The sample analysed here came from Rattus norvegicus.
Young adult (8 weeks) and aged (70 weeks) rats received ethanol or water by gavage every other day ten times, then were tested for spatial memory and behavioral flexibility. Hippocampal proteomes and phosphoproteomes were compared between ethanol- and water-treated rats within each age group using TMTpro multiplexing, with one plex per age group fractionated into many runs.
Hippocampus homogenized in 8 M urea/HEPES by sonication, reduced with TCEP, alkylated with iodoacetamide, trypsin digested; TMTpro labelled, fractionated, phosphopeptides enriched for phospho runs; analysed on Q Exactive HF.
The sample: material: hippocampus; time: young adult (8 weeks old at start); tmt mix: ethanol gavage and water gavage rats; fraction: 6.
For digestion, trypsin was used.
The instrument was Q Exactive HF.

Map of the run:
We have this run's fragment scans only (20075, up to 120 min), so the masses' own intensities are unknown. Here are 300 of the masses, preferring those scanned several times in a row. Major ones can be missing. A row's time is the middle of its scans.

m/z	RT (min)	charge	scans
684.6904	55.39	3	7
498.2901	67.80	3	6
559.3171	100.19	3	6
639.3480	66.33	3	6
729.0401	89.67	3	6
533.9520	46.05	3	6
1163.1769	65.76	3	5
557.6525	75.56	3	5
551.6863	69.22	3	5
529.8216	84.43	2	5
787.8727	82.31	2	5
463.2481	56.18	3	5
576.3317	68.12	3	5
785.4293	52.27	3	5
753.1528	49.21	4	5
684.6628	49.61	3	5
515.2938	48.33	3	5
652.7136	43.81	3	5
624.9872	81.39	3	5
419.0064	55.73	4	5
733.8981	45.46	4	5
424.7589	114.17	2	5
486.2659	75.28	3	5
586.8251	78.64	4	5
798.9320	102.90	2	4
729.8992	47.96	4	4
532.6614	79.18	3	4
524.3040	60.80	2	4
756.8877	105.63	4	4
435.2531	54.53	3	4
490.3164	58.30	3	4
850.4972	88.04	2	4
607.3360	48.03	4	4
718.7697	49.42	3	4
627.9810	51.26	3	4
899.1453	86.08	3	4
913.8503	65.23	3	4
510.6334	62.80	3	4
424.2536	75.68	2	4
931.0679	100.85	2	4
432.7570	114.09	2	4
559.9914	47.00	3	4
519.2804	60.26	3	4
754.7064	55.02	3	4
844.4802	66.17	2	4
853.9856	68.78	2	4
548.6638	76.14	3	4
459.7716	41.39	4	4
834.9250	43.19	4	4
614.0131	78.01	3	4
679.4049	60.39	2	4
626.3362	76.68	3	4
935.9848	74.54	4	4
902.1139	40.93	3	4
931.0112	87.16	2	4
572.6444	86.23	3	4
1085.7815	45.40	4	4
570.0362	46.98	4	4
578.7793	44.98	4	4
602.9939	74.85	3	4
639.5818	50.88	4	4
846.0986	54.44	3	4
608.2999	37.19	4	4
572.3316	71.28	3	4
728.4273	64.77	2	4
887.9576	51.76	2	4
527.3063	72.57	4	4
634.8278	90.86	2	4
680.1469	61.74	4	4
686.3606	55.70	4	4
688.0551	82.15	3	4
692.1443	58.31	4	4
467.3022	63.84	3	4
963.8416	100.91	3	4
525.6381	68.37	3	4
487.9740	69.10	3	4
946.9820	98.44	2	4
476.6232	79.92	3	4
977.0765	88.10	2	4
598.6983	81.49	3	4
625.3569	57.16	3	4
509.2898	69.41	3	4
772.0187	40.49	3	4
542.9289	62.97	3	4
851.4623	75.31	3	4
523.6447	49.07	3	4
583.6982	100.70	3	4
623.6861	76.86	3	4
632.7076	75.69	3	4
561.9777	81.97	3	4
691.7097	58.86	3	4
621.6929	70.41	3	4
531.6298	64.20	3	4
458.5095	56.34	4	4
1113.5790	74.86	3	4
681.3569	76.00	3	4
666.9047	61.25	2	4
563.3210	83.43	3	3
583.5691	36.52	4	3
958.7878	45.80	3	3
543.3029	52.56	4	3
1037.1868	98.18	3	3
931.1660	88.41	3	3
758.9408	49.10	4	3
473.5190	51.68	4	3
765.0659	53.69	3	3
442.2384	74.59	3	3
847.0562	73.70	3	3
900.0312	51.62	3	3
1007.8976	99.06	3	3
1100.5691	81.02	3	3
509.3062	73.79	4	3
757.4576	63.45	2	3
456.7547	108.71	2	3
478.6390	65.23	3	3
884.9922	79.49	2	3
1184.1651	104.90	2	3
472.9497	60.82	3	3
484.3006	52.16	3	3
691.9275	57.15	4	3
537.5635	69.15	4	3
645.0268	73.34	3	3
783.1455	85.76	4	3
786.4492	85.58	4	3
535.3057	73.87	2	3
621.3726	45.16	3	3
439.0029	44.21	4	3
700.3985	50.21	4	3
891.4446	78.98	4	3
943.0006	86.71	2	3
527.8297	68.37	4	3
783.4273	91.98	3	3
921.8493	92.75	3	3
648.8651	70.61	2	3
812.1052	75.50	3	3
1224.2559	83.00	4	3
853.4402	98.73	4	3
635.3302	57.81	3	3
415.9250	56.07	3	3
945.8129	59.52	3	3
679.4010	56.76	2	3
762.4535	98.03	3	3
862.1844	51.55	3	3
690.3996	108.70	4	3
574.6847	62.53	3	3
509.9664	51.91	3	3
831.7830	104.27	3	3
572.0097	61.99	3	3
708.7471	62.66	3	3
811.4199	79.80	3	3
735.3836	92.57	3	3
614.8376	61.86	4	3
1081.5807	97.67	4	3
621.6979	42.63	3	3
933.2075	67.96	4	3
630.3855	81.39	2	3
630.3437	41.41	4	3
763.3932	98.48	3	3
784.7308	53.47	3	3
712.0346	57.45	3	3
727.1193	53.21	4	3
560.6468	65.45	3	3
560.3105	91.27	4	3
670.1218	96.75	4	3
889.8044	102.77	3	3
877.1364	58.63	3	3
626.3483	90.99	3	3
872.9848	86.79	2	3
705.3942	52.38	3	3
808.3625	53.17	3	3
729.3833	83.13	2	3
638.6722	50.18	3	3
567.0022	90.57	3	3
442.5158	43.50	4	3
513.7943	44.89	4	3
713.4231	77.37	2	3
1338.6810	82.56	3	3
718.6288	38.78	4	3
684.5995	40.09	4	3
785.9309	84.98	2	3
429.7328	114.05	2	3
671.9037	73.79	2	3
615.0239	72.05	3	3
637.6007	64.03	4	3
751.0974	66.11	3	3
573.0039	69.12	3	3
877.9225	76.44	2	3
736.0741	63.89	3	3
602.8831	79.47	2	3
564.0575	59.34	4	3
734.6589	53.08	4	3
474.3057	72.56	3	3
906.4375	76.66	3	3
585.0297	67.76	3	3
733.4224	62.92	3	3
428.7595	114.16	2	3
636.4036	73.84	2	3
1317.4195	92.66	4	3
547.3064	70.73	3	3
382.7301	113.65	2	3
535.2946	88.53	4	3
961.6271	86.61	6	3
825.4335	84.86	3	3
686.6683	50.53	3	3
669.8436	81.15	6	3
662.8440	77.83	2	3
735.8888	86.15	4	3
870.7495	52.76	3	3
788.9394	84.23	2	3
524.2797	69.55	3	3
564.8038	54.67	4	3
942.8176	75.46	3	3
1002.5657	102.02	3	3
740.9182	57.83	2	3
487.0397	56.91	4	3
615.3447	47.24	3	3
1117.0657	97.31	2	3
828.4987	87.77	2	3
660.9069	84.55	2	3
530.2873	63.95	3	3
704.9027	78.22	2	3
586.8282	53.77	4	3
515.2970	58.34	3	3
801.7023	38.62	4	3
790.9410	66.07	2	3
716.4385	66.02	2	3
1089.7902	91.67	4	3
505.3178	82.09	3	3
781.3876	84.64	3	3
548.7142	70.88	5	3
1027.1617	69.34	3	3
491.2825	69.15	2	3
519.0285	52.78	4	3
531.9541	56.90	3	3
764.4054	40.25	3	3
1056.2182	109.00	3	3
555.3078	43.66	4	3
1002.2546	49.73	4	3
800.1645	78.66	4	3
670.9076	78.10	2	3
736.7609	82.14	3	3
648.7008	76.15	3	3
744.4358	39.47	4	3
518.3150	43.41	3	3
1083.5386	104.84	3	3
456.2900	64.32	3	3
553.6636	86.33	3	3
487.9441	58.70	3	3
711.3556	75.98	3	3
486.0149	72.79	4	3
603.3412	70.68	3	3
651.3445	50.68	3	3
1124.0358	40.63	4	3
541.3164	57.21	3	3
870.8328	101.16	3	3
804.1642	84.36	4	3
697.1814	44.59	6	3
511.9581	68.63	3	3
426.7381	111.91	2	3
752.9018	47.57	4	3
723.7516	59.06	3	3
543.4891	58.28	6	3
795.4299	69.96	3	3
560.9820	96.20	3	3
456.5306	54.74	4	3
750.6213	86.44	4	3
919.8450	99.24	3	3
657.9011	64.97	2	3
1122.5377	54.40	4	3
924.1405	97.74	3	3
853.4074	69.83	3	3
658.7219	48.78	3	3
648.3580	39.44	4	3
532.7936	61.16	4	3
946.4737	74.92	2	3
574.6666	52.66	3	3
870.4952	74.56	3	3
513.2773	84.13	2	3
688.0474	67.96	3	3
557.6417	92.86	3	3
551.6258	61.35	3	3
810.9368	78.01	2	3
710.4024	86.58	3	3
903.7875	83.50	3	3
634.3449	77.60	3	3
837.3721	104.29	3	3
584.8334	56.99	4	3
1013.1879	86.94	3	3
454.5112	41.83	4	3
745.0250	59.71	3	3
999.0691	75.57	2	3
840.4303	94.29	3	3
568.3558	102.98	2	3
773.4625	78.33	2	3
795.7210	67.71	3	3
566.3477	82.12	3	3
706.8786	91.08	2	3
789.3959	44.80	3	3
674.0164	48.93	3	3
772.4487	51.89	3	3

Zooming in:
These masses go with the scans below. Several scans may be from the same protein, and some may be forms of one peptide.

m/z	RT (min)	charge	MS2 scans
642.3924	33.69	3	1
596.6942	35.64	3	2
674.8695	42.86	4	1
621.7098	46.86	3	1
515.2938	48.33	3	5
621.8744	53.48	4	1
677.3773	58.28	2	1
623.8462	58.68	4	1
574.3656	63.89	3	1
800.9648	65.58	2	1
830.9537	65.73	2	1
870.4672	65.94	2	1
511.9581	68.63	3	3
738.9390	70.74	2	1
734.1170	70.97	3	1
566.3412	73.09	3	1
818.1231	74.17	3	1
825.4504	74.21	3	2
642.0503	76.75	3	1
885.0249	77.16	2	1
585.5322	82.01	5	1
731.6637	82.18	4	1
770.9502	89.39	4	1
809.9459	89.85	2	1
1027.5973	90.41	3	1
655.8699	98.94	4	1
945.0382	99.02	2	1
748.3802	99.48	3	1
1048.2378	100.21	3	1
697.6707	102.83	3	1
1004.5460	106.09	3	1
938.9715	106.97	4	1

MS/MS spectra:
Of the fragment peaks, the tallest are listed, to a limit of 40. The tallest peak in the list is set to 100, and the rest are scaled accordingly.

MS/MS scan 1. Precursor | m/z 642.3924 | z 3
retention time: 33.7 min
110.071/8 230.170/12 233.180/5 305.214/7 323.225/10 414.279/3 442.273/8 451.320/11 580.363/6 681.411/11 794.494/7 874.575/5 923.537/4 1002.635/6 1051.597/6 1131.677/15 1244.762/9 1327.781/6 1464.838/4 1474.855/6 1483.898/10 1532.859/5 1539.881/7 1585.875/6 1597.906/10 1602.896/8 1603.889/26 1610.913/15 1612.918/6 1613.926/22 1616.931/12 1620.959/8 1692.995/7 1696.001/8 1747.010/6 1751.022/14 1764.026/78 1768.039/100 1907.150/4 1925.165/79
First choice: [+304.2071]-HK[+304.2071]QELTEK[+304.2071] [0.99]
Protein: Rho-associated protein kinase 2 (Rock2, Q62868)
Peak annotations:
ion	m/z
y1	451.320
y2	580.363
y3	681.411
y4	794.494
y5	923.537
y6	1051.597
y7	1483.898
b1	442.273
b2	874.575
b3	1002.635
b4	1131.677
b5	1244.762
b7	1474.855
a1	414.279
parent	1925.165
imm H	110.071
whole tag	305.214

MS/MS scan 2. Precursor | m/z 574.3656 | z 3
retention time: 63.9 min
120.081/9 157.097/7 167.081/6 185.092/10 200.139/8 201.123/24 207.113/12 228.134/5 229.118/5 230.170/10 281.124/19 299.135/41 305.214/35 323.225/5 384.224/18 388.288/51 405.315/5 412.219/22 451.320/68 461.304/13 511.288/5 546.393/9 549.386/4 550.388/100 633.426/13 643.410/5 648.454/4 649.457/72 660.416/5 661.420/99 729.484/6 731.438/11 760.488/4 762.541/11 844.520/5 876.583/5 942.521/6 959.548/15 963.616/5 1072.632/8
First choice: DLK[+304.2071]PSNIVVK[+304.2071] [0.99]
Protein: Mitogen-activated protein kinase 10 (Mapk10, P49187) (or a close relative)
Peak annotations:
ion	m/z
y1	451.320
y2	550.388
y3	649.457
y4	762.541
y5	876.583
y6	963.616
b2	229.118
b3	661.420
b6	959.548
b7	1072.632
b3-H2O	643.410
b6-NH3	942.521
a2	201.123
a3	633.426
internal PS-CO	157.097
internal PS-H2O	167.081
internal PS	185.092
internal NI-CO	200.139
internal NI	228.134
internal PSN-H2O	281.124
internal PSN	299.135
internal PSNI	412.219
internal PSNIV	511.288
internal LK[+304.2071]	546.393
internal K[+304.2071]PSN	731.438
whole tag	305.214

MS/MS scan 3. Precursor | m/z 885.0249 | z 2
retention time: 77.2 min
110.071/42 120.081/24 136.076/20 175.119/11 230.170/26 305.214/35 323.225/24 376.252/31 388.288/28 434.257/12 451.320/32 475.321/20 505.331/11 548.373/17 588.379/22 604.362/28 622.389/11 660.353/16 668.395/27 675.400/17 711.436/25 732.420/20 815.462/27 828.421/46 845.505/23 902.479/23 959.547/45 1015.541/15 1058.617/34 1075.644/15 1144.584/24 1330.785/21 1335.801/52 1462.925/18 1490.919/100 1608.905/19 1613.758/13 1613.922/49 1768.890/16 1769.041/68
First choice: [+304.2071]-AVEAGLNVK[+304.2071]PY [0.99]
Protein: Cytoplasmic aconitate hydratase (Aco1, Q63270)
Peak annotations:
ion	m/z
y3	711.436
b1	376.252
b2	475.321
b3	604.362
b4	675.400
b5	732.420
b6	845.505
b7	959.547
b8	1058.617
b9	1490.919
a9	1462.925
parent	1769.041
imm Y	136.076
whole tag	305.214

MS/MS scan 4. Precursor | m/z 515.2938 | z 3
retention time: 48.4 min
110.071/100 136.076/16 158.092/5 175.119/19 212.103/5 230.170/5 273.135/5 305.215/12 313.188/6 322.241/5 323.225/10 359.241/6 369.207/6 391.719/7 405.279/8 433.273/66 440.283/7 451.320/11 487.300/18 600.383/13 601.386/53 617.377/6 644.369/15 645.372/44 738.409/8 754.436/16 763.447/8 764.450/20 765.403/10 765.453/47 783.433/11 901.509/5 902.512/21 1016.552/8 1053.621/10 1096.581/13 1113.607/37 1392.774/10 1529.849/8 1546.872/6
First choice: [+304.2071]-QPNHYLQALR [0.99]
Protein: Copine-6 (Cpne6, A6KH05)
Peak annotations:
ion	m/z
y1	175.119
y3	359.241
y4	487.300
y5	600.383
y6	763.447
b1	433.273
b3	644.369
y1-NH3	158.092
a1	405.279
internal PN	212.103
internal LQA	313.188
imm H	110.071
imm Y	136.076
whole tag	305.215

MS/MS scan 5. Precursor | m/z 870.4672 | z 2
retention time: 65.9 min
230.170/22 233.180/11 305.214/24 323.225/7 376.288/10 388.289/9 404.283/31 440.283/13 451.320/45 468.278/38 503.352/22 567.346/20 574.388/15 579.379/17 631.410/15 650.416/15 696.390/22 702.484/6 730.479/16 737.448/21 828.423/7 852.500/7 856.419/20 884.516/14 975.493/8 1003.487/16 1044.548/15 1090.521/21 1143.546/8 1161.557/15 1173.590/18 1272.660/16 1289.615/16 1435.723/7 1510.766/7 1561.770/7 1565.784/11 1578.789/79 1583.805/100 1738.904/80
First choice: [+304.2071]-YVEC[+57.0215]FSAQK[+304.2071] [0.99]
Protein: Receptor-type tyrosine-protein phosphatase gamma (Ptprg, F1LP13)
Peak annotations:
ion	m/z
y1	451.320
y2	579.379
y3	650.416
y4	737.448
y5	884.516
y6	1044.548
y7	1173.590
y8	1272.660
b1	468.278
b2	567.346
b3	696.390
b4	856.419
b5	1003.487
b6	1090.521
b7	1161.557
b8	1289.615
b7-H2O	1143.546
a1	440.283
a4	828.423
a5	975.493
whole tag	305.214

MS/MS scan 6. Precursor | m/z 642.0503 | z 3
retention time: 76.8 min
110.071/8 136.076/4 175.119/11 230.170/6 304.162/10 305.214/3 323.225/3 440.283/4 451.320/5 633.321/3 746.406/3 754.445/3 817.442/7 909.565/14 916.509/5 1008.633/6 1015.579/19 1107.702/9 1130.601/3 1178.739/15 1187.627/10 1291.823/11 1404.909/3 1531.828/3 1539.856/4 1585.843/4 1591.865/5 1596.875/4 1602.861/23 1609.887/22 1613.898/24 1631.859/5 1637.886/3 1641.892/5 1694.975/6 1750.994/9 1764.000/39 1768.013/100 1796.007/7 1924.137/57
First choice: [+304.2071]-K[+304.2071]GDVVALLSEER [0.99]
Protein: SH3 domain-binding protein 4 (Sh3bp4, Q9JJS5)
Peak annotations:
ion	m/z
y1	175.119
y2	304.162
y5	633.321
y6	746.406
y7	817.442
y8	916.509
y9	1015.579
y10	1130.601
y11	1187.627
b3	909.565
b4	1008.633
b5	1107.702
b6	1178.739
b7	1291.823
b8	1404.909
parent	1924.137
whole tag	305.214

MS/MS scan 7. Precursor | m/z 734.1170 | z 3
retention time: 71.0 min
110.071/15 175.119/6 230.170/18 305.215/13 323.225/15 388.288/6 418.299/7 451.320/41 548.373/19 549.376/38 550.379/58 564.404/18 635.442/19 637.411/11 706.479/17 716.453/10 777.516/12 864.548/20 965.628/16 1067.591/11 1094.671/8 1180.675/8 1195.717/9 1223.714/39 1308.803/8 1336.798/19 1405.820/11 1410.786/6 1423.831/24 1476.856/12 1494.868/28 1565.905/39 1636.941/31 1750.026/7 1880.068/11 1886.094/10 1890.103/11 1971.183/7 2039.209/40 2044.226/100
First choice: [+304.2071]-LK[+304.2071]DEEISAAAIK[+304.2071] [0.99]
Protein: Rho-associated protein kinase 2 (Rock2, Q62868)
Peak annotations:
ion	m/z
y1	451.320
y2	564.404
y3	635.442
y4	706.479
y5	777.516
y6	864.548
b1	418.299
b3	965.628
b4	1094.671
b5	1223.714
b6	1336.798
b7	1423.831
b8	1494.868
b9	1565.905
b10	1636.941
b11	1750.026
b7-H2O	1405.820
b8-H2O	1476.856
a5	1195.717
a6	1308.803
whole tag	305.215

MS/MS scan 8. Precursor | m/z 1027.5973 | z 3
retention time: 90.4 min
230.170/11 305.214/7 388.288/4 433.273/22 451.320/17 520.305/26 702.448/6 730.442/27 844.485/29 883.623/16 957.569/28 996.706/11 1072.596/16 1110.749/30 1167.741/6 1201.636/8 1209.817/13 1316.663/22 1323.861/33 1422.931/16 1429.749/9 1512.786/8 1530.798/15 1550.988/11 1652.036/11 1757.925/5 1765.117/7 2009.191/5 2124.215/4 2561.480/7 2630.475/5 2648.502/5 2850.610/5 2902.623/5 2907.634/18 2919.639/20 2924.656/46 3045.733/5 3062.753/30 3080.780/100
First choice: [+304.2071]-QSPINIDEDLTQVNVNLK[+304.2071]K[+304.2071] [0.99]
Protein: Receptor-type tyrosine-protein phosphatase zeta (Ptprz1, Q62656)
Peak annotations:
ion	m/z
y1	451.320
y2	883.623
y3	996.706
y4	1110.749
y5	1209.817
y6	1323.861
y7	1422.931
y8	1550.988
y9	1652.036
y10	1765.117
y12	2009.191
y13	2124.215
y17	2561.480
y18	2648.502
b1	433.273
b2	520.305
b4	730.442
b5	844.485
b6	957.569
b7	1072.596
b8	1201.636
b9	1316.663
b10	1429.749
b11	1530.798
b13	1757.925
b18	2630.475
b11-H2O	1512.786
a4	702.448
parent	3080.780
whole tag	305.214

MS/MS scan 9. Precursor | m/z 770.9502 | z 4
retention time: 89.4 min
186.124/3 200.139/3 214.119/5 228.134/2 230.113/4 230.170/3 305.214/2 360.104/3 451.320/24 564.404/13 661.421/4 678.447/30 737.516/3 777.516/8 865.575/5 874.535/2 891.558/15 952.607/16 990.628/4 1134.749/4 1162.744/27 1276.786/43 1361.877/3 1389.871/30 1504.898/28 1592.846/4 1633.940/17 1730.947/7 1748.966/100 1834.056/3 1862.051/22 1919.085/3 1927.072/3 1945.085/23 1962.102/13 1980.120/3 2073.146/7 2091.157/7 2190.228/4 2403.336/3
First choice: [+304.2071]-K[+304.2071]QSPINIDEDLTQVNVNLK[+304.2071] [0.99]
Protein: Receptor-type tyrosine-protein phosphatase zeta (Ptprz1, Q62656)
Peak annotations:
ion	m/z
y1	451.320
y2	564.404
y3	678.447
y4	777.516
y5	891.558
y6	990.628
b1	737.516
b2	865.575
b3	952.607
b5	1162.744
b6	1276.786
b7	1389.871
b8	1504.898
b9	1633.940
b10	1748.966
b11	1862.051
b13	2091.157
b14	2190.228
b16	2403.336
y3-NH3	661.421
y5-NH3	874.535
b10-H2O	1730.947
b12-H2O	1945.085
b13-H2O	2073.146
a5	1134.749
a7	1361.877
a11	1834.056
internal VN-CO	186.124
internal IN-CO	200.139
internal VN	214.119
internal IN	228.134
internal TQ	230.113
internal DED	360.104
whole tag	305.214

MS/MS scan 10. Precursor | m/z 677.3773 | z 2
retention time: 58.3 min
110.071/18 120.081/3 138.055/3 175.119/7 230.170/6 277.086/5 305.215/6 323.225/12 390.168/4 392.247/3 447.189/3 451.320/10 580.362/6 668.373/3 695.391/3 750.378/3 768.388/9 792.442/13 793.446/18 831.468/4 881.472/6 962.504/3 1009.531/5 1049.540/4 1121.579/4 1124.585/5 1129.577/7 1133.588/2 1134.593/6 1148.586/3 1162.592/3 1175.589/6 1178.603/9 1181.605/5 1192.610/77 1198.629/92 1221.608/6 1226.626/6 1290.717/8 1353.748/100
First choice: [+304.2071]-SMSGTIQLGR [0.90]
Protein: Vesicle transport protein SEC20 (Bnip1, Q8VHI8)
Peak annotations:
ion	m/z
y1	175.119
y8	831.468
y9	962.504
b1	392.247
b5	768.388
b6	881.472
b7	1009.531
b5-H2O	750.378
parent-H2O++	668.373
parent	1353.748
whole tag	305.215

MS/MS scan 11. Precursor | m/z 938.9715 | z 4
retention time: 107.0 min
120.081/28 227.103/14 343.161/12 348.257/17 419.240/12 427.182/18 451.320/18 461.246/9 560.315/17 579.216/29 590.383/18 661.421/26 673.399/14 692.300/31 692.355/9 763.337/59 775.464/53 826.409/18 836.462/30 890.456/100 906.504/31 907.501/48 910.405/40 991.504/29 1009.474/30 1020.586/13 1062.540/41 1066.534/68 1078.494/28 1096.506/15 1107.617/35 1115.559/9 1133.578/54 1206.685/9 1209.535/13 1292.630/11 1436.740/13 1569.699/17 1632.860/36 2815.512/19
First choice: [+304.2071]-ATIANMC[+57.0215]PEYGATAAFFPVDDVSIAYLVQTGR [0.99]
Protein: Cytoplasmic aconitate hydratase (Aco1, Q63270)
Peak annotations:
ion	m/z
y4	461.246
y5	560.315
y6	673.399
y7	836.462
y8	907.501
y9	1020.586
y10	1107.617
y11	1206.685
y13	1436.740
y15	1632.860
b3	590.383
b4	661.421
b5	775.464
b6	906.504
b7	1066.534
b9	1292.630
a1	348.257
internal PE	227.103
internal PVDD	427.182
imm F	120.081

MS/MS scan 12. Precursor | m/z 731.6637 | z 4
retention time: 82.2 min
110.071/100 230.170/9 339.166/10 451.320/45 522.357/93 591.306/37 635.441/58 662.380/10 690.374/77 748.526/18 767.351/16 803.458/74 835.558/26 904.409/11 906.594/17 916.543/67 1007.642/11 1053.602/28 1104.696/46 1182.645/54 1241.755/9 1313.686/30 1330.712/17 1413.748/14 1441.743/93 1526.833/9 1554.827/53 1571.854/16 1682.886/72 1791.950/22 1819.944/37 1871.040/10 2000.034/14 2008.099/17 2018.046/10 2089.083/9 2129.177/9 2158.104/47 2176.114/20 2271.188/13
First choice: [+304.2071]-DGNVLLHEMQIQHPTASLIAK[+304.2071] [0.60] or [+304.2071]-DGNVLLHEMQIQHPTASIIAK[+304.2071] [0.35]
Protein: T-complex protein 1 subunit zeta (Cct6a, F7ELS2)
Peak annotations, assuming the first:
ion	m/z
y1	451.320
y2	522.357
y3	635.441
y4	748.526
y5	835.558
y6	906.594
y7	1007.642
y8	1104.696
y9	1241.755
y14	1871.040
y15	2008.099
b3	591.306
b4	690.374
b5	803.458
b6	916.543
b7	1053.602
b8	1182.645
b9	1313.686
b10	1441.743
b11	1554.827
b12	1682.886
b13	1819.944
b15	2018.046
b16	2089.083
b17	2176.114
b15-H2O	2000.034
b17-H2O	2158.104
b18-H2O	2271.188
a4	662.380
a10	1413.748
a11	1526.833
a13	1791.950
imm H	110.071

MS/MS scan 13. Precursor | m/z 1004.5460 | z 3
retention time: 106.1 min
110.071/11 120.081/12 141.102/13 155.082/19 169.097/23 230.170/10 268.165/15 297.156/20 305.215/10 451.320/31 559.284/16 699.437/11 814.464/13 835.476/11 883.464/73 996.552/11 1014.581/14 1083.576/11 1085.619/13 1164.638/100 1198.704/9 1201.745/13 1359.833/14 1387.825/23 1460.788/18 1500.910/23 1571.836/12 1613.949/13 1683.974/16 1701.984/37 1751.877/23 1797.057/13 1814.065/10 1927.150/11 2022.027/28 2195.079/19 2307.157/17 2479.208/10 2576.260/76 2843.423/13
First choice: IINLGPIMLISEEQPAQPALPVQPEGTR [0.60]
Protein: Type 2 phosphatidylinositol 4,5-bisphosphate 4-phosphatase (Pip4p2, Q4V888), if the peptide is right
Peak annotations:
ion	m/z
y5	559.284
y8	883.464
y9	996.552
y11	1164.638
y14	1460.788
b8-NH3	835.476
internal LGP	268.165
internal QPA	297.156

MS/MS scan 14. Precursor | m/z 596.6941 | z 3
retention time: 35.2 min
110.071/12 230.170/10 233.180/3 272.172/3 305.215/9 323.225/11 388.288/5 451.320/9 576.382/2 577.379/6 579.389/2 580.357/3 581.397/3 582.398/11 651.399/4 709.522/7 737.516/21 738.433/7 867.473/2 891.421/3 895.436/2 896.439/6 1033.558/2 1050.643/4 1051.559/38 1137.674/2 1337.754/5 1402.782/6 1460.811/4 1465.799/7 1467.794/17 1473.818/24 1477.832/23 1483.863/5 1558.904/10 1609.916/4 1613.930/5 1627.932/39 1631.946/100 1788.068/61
First choice: [+304.2071]-K[+304.2071]PSESAEK[+304.2071] [0.99]
Protein: A-kinase anchor protein 5 (Akap5, P24587)
Peak annotations:
ion	m/z
y1	451.320
y2	580.357
y3	651.399
y4	738.433
y5	867.473
y7	1051.559
b1	737.516
b4	1050.643
b5	1137.674
b7	1337.754
a1	709.522
parent	1788.068
whole tag	305.215

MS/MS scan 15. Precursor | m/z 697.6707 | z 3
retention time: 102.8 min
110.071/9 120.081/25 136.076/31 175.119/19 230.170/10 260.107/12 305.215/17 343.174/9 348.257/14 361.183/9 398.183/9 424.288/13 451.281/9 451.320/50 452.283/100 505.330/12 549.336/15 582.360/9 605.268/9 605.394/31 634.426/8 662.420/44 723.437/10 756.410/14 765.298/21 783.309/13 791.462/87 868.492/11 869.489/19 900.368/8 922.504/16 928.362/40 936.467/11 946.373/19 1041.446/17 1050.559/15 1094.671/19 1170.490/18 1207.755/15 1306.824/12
First choice: no confident match

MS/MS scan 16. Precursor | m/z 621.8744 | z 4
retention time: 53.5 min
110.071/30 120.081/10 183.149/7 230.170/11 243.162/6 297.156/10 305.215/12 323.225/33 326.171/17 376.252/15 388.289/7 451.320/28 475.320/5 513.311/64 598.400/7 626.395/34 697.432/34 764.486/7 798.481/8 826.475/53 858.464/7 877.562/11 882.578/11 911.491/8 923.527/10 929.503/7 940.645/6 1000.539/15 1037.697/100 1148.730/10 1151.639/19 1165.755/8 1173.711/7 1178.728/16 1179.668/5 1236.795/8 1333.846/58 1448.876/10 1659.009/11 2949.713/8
First choice: [+304.2071]-AHLAEPLDPAQPGK[+304.2071]K[+304.2071] [0.99]
Protein: Cytoplasmic aconitate hydratase (Aco1, Q63270)
Peak annotations:
ion	m/z
y1	451.320
y3	940.645
y4	1037.697
y5	1165.755
y6	1236.795
y7	1333.846
y8	1448.876
y10	1659.009
b1	376.252
b2	513.311
b3	626.395
b4	697.432
b5	826.475
b6	923.527
b8	1151.639
y5-NH3	1148.730
a3	598.400
a5	798.481
internal PAQ	297.156
internal PLD	326.171
imm H	110.071
whole tag	305.215

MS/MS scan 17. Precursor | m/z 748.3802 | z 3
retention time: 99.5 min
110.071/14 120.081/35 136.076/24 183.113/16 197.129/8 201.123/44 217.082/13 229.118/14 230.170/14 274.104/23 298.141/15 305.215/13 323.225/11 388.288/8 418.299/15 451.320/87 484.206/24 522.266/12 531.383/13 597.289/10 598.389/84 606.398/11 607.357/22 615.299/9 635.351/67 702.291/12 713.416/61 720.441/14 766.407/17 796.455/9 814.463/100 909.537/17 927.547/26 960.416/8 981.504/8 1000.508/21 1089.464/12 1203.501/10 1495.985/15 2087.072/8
First choice: EVSADLSEEENLLTDFK[+304.2071] [0.99]
Protein: Receptor-type tyrosine-protein phosphatase zeta (Ptprz1, Q62656)
Peak annotations:
ion	m/z
y1	451.320
y2	598.389
y3	713.416
y4	814.463
y5	927.547
b2	229.118
b6	615.299
b9	960.416
b10	1089.464
b11	1203.501
y4-H2O	796.455
y5-H2O	909.537
b3-H2O	298.141
b5-H2O	484.206
b6-H2O	597.289
a2	201.123
internal SE	217.082
internal SAD	274.104
imm F	120.081
whole tag	305.215

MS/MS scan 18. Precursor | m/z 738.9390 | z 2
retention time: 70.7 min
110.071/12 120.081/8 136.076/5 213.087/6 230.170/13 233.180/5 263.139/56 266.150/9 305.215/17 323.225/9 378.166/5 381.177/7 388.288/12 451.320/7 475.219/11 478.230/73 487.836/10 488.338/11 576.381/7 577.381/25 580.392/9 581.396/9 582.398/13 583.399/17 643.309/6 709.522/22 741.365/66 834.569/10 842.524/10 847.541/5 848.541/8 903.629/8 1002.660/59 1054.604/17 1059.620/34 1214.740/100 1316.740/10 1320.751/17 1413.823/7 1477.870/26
First choice: [+304.2071]-K[+304.2071]PPAPDPF [0.90]
Protein: Rho-associated protein kinase 2 (Rock2, Q62868)
Peak annotations:
ion	m/z
y2	263.139
y3	378.166
y4	475.219
y6	643.309
b2	834.569
b4	1002.660
b6	1214.740
a1	709.522
a3	903.629
internal PPA	266.150
internal PAPD	381.177
internal PPAPD	478.230
imm F	120.081
whole tag	305.215

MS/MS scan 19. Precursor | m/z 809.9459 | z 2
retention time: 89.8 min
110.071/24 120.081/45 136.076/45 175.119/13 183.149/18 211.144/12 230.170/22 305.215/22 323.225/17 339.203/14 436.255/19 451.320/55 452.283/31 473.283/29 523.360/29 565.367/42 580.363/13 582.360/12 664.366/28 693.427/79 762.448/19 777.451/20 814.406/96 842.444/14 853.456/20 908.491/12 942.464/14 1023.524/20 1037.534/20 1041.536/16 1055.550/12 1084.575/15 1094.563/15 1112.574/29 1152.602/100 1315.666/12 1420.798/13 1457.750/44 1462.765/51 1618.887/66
First choice: [+304.2071]-MVEIMEMK[+304.2071] [0.99]
Protein: T-complex protein 1 subunit zeta (Cct6a, F7ELS2)
Peak annotations:
ion	m/z
y1	451.320
y2	582.360
y4	842.444
y6	1084.575
b1	436.255
b3	664.366
b4	777.451
b5	908.491
b6	1037.534
parent	1618.887
whole tag	305.215

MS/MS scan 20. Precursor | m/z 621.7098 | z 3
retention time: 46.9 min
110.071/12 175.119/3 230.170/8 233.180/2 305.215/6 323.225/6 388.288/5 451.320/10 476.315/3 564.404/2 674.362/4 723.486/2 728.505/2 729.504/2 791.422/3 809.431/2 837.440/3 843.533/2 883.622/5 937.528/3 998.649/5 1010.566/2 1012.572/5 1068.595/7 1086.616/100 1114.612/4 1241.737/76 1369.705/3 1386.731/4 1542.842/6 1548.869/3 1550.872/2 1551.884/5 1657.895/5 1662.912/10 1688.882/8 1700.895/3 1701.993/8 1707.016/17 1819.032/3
First choice: [+304.2071]-AFQEEAK[+304.2071]K[+304.2071] [0.90]
Protein: Cytospin-A (Specc1l, Q2KN99)
Peak annotations:
ion	m/z
y1	451.320
y2	883.622
whole tag	305.215

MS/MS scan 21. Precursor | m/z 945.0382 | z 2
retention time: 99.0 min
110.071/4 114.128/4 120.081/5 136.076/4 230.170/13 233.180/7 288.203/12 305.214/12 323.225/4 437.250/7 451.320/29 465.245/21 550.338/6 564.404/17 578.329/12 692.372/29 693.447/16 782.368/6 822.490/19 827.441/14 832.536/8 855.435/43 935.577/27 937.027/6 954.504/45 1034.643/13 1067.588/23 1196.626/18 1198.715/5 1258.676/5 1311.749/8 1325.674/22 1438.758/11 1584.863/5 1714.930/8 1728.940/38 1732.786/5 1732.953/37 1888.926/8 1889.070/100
First choice: [+304.2071]-C[+57.0215]LNYVLEELK[+304.2071] [0.99]
Protein: Proline dehydrogenase (Prodh, F1MAR6)
Peak annotations:
ion	m/z
y1	451.320
y2	564.404
y3	693.447
y4	822.490
y5	935.577
y6	1034.643
y8	1311.749
b1	465.245
b2	578.329
b3	692.372
b4	855.435
b5	954.504
b6	1067.588
b7	1196.626
b8	1325.674
b9	1438.758
a1	437.250
a2	550.338
a4	827.441
parent	1889.070
imm Y	136.076
whole tag	305.214

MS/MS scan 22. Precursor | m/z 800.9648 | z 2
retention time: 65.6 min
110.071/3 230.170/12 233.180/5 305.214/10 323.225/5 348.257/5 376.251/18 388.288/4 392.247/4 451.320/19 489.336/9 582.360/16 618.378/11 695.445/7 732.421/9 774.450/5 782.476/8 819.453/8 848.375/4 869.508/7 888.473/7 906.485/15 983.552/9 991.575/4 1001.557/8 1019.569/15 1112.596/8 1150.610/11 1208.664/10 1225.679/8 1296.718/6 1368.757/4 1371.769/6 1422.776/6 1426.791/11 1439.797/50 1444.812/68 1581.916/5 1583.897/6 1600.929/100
First choice: [+304.2071]-ALENSSIMK[+304.2071] [0.99]
Protein: Proline dehydrogenase (Prodh, F1MAR6)
Peak annotations:
ion	m/z
y1	451.320
y2	582.360
y3	695.445
y4	782.476
y5	869.508
y6	983.552
y7	1112.596
y8	1225.679
b1	376.251
b2	489.336
b3	618.378
b4	732.421
b5	819.453
b6	906.485
b7	1019.569
b8	1150.610
b6-H2O	888.473
b7-H2O	1001.557
a1	348.257
a7	991.575
parent	1600.929
whole tag	305.214

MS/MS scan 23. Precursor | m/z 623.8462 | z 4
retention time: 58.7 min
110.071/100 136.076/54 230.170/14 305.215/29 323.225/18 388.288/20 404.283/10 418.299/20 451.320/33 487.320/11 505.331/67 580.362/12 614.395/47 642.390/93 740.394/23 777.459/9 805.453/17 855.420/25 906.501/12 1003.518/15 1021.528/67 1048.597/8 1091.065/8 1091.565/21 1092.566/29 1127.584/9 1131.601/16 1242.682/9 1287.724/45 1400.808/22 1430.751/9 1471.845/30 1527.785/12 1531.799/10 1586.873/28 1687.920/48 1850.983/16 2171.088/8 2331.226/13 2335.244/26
First choice: [+304.2071]-LSHYTDAIK[+304.2071]DC[+57.0215]EK[+304.2071] [0.99]
Protein: Small glutamine-rich tetratricopeptide repeat-containing protein beta (Sgtb, Q80W98)
Peak annotations:
ion	m/z
y1	451.320
y2	580.362
y3	740.394
y4	855.420
y5	1287.724
y6	1400.808
y7	1471.845
y8	1586.873
y9	1687.920
y10	1850.983
b1	418.299
b2	505.331
b3	642.390
b4	805.453
b5	906.501
b6	1021.528
b7	1092.566
b2-H2O	487.320
b6-H2O	1003.518
a3	614.395
a4	777.459
imm H	110.071
imm Y	136.076
whole tag	305.215

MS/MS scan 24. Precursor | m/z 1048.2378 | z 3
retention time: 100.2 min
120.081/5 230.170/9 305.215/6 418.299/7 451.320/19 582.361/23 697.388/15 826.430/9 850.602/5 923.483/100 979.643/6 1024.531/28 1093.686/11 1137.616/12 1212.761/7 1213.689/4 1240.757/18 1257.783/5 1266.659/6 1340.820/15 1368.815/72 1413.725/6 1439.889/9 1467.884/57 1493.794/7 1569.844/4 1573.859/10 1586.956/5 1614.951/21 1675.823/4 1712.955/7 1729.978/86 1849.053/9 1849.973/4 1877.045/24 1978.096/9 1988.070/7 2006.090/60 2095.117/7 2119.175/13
First choice: [+304.2071]-IK[+304.2071]ENFQVFDFELTPEDMK[+304.2071] [0.99]
Protein: Aldo-keto reductase family 1 member C15 (Akr1c15, D3ZF77)
Peak annotations:
ion	m/z
y1	451.320
y2	582.361
y3	697.388
y4	826.430
y5	923.483
y6	1024.531
y7	1137.616
y8	1266.659
y9	1413.725
y11	1675.823
b1	418.299
b2	850.602
b3	979.643
b4	1093.686
b5	1240.757
b6	1368.815
b7	1467.884
b8	1614.951
b9	1729.978
b10	1877.045
b11	2006.090
b12	2119.175
b9-NH3	1712.955
b11-H2O	1988.070
a5	1212.761
a6	1340.820
a7	1439.889
a8	1586.956
a10	1849.053
a11	1978.096
imm F	120.081
whole tag	305.215

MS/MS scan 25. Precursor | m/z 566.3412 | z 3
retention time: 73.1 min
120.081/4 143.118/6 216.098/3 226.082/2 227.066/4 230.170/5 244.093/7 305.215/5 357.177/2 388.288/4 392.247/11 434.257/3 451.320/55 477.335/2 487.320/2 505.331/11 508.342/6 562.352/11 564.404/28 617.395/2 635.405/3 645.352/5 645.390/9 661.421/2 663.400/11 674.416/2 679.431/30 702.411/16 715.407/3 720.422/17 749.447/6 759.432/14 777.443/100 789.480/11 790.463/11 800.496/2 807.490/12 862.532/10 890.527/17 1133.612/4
First choice: [+304.2071]-SIGTGGIQDLK[+304.2071] [0.99]
Protein: Exocyst complex component 5 (Exoc5, P97878)
Peak annotations:
ion	m/z
y1	451.320
y2	564.404
y3	679.431
y4	807.490
b1	392.247
b2	505.331
b3	562.352
b4	663.400
b5	720.422
b6	777.443
b7	890.527
b9	1133.612
y3-H2O	661.421
y4-H2O	789.480
y4-NH3	790.463
b2-H2O	487.320
b4-H2O	645.390
b5-H2O	702.411
b6-H2O	759.432
a2	477.335
a4	635.405
a6	749.447
a7	862.532
internal GTG	216.098
internal QD	244.093
internal IQD	357.177
whole tag	305.215

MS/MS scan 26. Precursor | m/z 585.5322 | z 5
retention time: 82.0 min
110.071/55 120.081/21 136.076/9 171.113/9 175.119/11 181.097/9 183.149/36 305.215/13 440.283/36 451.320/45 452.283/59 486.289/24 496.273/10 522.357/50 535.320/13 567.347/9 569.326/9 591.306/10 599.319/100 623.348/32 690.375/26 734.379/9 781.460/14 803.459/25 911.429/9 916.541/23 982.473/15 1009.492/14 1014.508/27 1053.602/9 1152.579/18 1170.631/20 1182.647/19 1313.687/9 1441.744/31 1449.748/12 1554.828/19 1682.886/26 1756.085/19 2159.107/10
First choice: [+304.2071]-DGNVLLHEMQIQHPTASLIAK[+304.2071] [0.60] or [+304.2071]-DGNVLLHEMQIQHPTASIIAK[+304.2071] [0.35]
Protein: T-complex protein 1 subunit zeta (Cct6a, F7ELS2)
Peak annotations, assuming the first:
ion	m/z
y1	451.320
y2	522.357
b3	591.306
b4	690.375
b5	803.459
b6	916.541
b7	1053.602
b8	1182.647
b9	1313.687
b10	1441.744
b11	1554.828
b12	1682.886
b17-NH3	2159.107
internal NVLL	440.283
imm H	110.071
whole tag	305.215

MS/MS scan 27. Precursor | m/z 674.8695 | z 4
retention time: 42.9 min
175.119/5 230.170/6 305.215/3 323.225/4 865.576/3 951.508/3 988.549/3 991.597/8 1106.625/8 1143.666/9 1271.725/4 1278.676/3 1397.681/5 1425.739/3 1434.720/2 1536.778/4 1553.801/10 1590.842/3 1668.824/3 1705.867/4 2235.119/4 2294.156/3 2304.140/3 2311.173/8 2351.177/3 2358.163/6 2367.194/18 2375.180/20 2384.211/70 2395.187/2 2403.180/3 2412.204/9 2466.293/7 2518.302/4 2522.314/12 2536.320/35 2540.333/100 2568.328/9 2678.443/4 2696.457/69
First choice: [+304.2071]-K[+304.2071]QYDQFGDDK[+304.2071]NQAAR [0.99]
Protein: DnaJ (Hsp40) homolog, subfamily B, member 12 (Dnajb12, Q5FVC4)
Peak annotations:
ion	m/z
y1	175.119
y6	991.597
y7	1106.625
y9	1278.676
y10	1425.739
y11	1553.801
y12	1668.824
b2	865.576
b4	1143.666
b5	1271.725
b8	1590.842
b9	1705.867
y11-NH3	1536.778
parent	2696.457
whole tag	305.215

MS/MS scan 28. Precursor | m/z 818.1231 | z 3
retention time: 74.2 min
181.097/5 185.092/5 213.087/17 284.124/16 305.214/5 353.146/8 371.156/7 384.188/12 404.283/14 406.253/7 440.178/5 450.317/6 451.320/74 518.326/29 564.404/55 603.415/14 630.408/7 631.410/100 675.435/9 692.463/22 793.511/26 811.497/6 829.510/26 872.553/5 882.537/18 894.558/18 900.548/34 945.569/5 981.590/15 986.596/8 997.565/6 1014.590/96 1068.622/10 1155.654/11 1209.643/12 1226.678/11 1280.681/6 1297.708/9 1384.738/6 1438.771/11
First choice: [+304.2071]-VNLPTANPDASSSTTQIK[+304.2071] [0.99]
Protein: Metabotropic glycine receptor (Gpr158, D4A6L0)
Peak annotations:
ion	m/z
y1	451.320
y2	564.404
y3	692.463
y4	793.511
y5	894.558
y6	981.590
y7	1068.622
y8	1155.654
y11	1438.771
b1	404.283
b2	518.326
b3	631.410
b5	829.510
b6	900.548
b7	1014.590
b9	1226.678
b10	1297.708
b11	1384.738
y3-NH3	675.435
b5-H2O	811.497
b6-H2O	882.537
b7-NH3	997.565
b9-NH3	1209.643
b10-NH3	1280.681
a3	603.415
a6	872.553
a7	986.596
internal PD-CO	185.092
internal PD	213.087
internal PDA	284.124
internal PDAS	371.156
internal PTAN	384.188
whole tag	305.214

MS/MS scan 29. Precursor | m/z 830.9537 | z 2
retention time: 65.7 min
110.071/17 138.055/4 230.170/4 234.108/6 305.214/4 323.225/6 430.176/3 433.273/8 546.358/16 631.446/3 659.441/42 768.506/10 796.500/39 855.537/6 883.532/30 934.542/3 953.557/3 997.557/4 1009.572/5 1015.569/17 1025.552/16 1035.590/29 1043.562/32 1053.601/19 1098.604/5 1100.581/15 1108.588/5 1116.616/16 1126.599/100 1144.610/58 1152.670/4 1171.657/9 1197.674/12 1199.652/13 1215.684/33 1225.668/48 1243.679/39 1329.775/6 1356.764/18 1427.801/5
First choice: [+304.2071]-QLLHSC[+57.0215]TVIATN [0.99]
Protein: T-complex protein 1 subunit zeta (Cct6a, F7ELS2)
Peak annotations:
ion	m/z
y2	234.108
b1	433.273
b2	546.358
b3	659.441
b4	796.500
b5	883.532
b6	1043.562
b7	1144.610
b8	1243.679
b9	1356.764
b10	1427.801
b6-H2O	1025.552
b7-H2O	1126.599
b8-H2O	1225.668
a3	631.446
a4	768.506
a5	855.537
a6	1015.569
a7	1116.616
a8	1215.684
imm H	110.071
whole tag	305.214

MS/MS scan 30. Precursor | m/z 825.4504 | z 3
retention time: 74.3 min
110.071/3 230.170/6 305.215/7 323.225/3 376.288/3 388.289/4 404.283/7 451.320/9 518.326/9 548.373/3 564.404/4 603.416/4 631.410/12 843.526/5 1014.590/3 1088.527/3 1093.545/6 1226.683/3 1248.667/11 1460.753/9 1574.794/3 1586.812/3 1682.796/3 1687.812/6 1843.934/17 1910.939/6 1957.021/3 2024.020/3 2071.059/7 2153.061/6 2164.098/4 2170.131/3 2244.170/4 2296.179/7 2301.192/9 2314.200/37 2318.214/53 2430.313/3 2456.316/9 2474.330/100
First choice: [+304.2071]-VNLPTANPDASSSTTQIK[+304.2071] with a sodium ion in place of a proton (+21.982 Da) (unlocalised) [0.40]
Protein: Metabotropic glycine receptor (Gpr158, D4A6L0), if the peptide is right
Peak annotations:
ion	m/z
y1	451.320
y2	564.404
y9	1226.683
y11	1460.753
y12	1574.794
y15	1843.934
y16	1957.021
y17	2071.059
b1	404.283
b2	518.326
b3	631.410
b7	1014.590
b16	1910.939
b17	2024.020
a1	376.288
a3	603.416
parent	2474.330
whole tag	305.215

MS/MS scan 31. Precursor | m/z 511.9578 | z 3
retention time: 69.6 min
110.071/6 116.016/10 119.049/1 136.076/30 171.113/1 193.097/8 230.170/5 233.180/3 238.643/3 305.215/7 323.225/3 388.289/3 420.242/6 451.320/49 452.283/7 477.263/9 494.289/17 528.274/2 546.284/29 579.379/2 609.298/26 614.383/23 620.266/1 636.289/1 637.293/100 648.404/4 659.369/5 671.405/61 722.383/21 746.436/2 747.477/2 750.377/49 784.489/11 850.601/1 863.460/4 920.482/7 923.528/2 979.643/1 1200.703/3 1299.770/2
First choice: [+304.2071]-DGC[+57.0215]ILGYK[+304.2071] [0.99]
Protein: Sortilin (Sort1, O54861)
Peak annotations:
ion	m/z
y1	451.320
y2	614.383
y3	671.405
y4	784.489
b1	420.242
b2	477.263
b3	637.293
b4	750.377
b5	863.460
b6	920.482
a3	609.298
a4	722.383
internal LG	171.113
imm Y	136.076
whole tag	305.215

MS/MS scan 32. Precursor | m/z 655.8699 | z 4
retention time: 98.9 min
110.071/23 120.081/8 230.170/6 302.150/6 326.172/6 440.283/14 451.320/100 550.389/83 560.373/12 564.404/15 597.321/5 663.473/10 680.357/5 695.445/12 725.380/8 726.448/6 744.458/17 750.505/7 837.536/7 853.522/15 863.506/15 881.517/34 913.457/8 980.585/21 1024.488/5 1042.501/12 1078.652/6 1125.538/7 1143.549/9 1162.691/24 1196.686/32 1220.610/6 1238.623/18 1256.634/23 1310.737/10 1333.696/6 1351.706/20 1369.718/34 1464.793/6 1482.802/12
First choice: [+304.2071]-TSEQYETLLIETASSLVK[+304.2071] [0.99]
Protein: A-kinase anchor protein 5 (Akap5, P24587)
Peak annotations:
ion	m/z
y1	451.320
y2	550.389
y3	663.473
y4	750.505
y5	837.536
b5	913.457
b6	1042.501
b7	1143.549
b8	1256.634
b9	1369.718
b10	1482.802
b6-H2O	1024.488
b7-H2O	1125.538
b8-H2O	1238.623
b9-H2O	1351.706
b10-H2O	1464.793
parent++	1310.737

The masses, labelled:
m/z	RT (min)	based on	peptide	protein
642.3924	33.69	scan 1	[+304.2071]-HK[+304.2071]QELTEK[+304.2071]	Rock2
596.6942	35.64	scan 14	[+304.2071]-K[+304.2071]PSESAEK[+304.2071]	Akap5
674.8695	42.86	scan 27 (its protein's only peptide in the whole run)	[+304.2071]-K[+304.2071]QYDQFGDDK[+304.2071]NQAAR	Dnajb12 (rests on one peptide)
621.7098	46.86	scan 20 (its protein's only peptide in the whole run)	[+304.2071]-AFQEEAK[+304.2071]K[+304.2071]	Specc1l (rests on one peptide)
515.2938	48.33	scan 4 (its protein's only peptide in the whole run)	[+304.2071]-QPNHYLQALR	Cpne6 (rests on one peptide)
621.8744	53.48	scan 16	[+304.2071]-AHLAEPLDPAQPGK[+304.2071]K[+304.2071]	Aco1
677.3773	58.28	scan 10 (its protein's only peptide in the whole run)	[+304.2071]-SMSGTIQLGR	Bnip1 (rests on one peptide)
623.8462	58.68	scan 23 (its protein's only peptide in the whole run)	[+304.2071]-LSHYTDAIK[+304.2071]DC[+57.0215]EK[+304.2071]	Sgtb (rests on one peptide)
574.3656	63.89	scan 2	DLK[+304.2071]PSNIVVK[+304.2071]	Mapk10 (or a close relative)
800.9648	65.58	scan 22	[+304.2071]-ALENSSIMK[+304.2071]	Prodh
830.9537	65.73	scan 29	[+304.2071]-QLLHSC[+57.0215]TVIATN	Cct6a
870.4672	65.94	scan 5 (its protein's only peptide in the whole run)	[+304.2071]-YVEC[+57.0215]FSAQK[+304.2071]	Ptprg (rests on one peptide)
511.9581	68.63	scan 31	[+304.2071]-DGC[+57.0215]ILGYK[+304.2071]	Sort1
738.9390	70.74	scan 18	[+304.2071]-K[+304.2071]PPAPDPF	Rock2
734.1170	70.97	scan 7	[+304.2071]-LK[+304.2071]DEEISAAAIK[+304.2071]	Rock2
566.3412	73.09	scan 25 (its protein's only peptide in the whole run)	[+304.2071]-SIGTGGIQDLK[+304.2071]	Exoc5 (rests on one peptide)
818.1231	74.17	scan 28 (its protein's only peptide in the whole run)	[+304.2071]-VNLPTANPDASSSTTQIK[+304.2071]	Gpr158 (rests on one peptide)
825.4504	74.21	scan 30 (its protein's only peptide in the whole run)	[+304.2071]-VNLPTANPDASSSTTQIK[+304.2071] with a sodium ion in place of a proton (+21.982 Da) (unlocalised) (only a guess)	Gpr158, if the peptide is right (rests on one peptide)
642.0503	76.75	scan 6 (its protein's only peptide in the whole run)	[+304.2071]-K[+304.2071]GDVVALLSEER	Sh3bp4 (rests on one peptide)
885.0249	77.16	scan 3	[+304.2071]-AVEAGLNVK[+304.2071]PY	Aco1
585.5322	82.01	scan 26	[+304.2071]-DGNVLLHEMQIQHPTASLIAK[+304.2071] (I or L uncertain)	Cct6a
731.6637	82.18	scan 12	[+304.2071]-DGNVLLHEMQIQHPTASLIAK[+304.2071] (I or L uncertain)	Cct6a
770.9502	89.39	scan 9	[+304.2071]-K[+304.2071]QSPINIDEDLTQVNVNLK[+304.2071]	Ptprz1
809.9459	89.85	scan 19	[+304.2071]-MVEIMEMK[+304.2071]	Cct6a
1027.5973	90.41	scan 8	[+304.2071]-QSPINIDEDLTQVNVNLK[+304.2071]K[+304.2071]	Ptprz1
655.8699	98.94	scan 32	[+304.2071]-TSEQYETLLIETASSLVK[+304.2071]	Akap5
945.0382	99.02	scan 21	[+304.2071]-C[+57.0215]LNYVLEELK[+304.2071]	Prodh
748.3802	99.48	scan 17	EVSADLSEEENLLTDFK[+304.2071]	Ptprz1
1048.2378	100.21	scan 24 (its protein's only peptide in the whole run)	[+304.2071]-IK[+304.2071]ENFQVFDFELTPEDMK[+304.2071]	Akr1c15 (rests on one peptide)
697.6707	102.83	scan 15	unknown	-
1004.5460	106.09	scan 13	IINLGPIMLISEEQPAQPALPVQPEGTR (uncertain)	Pip4p2, if the peptide is right
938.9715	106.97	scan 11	[+304.2071]-ATIANMC[+57.0215]PEYGATAAFFPVDDVSIAYLVQTGR	Aco1

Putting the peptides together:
- Scans 1, 7 and 18: 3 peptides of Rho-associated protein kinase 2 (Rock2, Q62868). These scans cover residues 957-964, 1006-1017 and 1351-1358 of its 1388 residues.
- Scans 3, 11 and 16: 3 peptides of Cytoplasmic aconitate hydratase (Aco1, Q63270). These scans cover residues 6-20, 294-325 and 456-466 of its 889 residues.
- Scans 8, 9 and 17: 3 peptides of Receptor-type tyrosine-protein phosphatase zeta (Ptprz1, Q62656). These scans cover residues 60-79 and 570-586 of its 2316 residues.
- Scans 12, 19, 26 and 29: 3 peptides of T-complex protein 1 subunit zeta (Cct6a, F7ELS2). These scans cover residues 59-79, 190-197 and 535-546 of its 563 residues.
- Scans 14 and 32: 2 peptides of A-kinase anchor protein 5 (Akap5, P24587). These scans cover residues 88-95 and 671-688 of its 714 residues.
- Scans 21 and 22: 2 peptides of Proline dehydrogenase (Prodh, F1MAR6). These scans cover residues 503-512 and 591-599 of its 626 residues.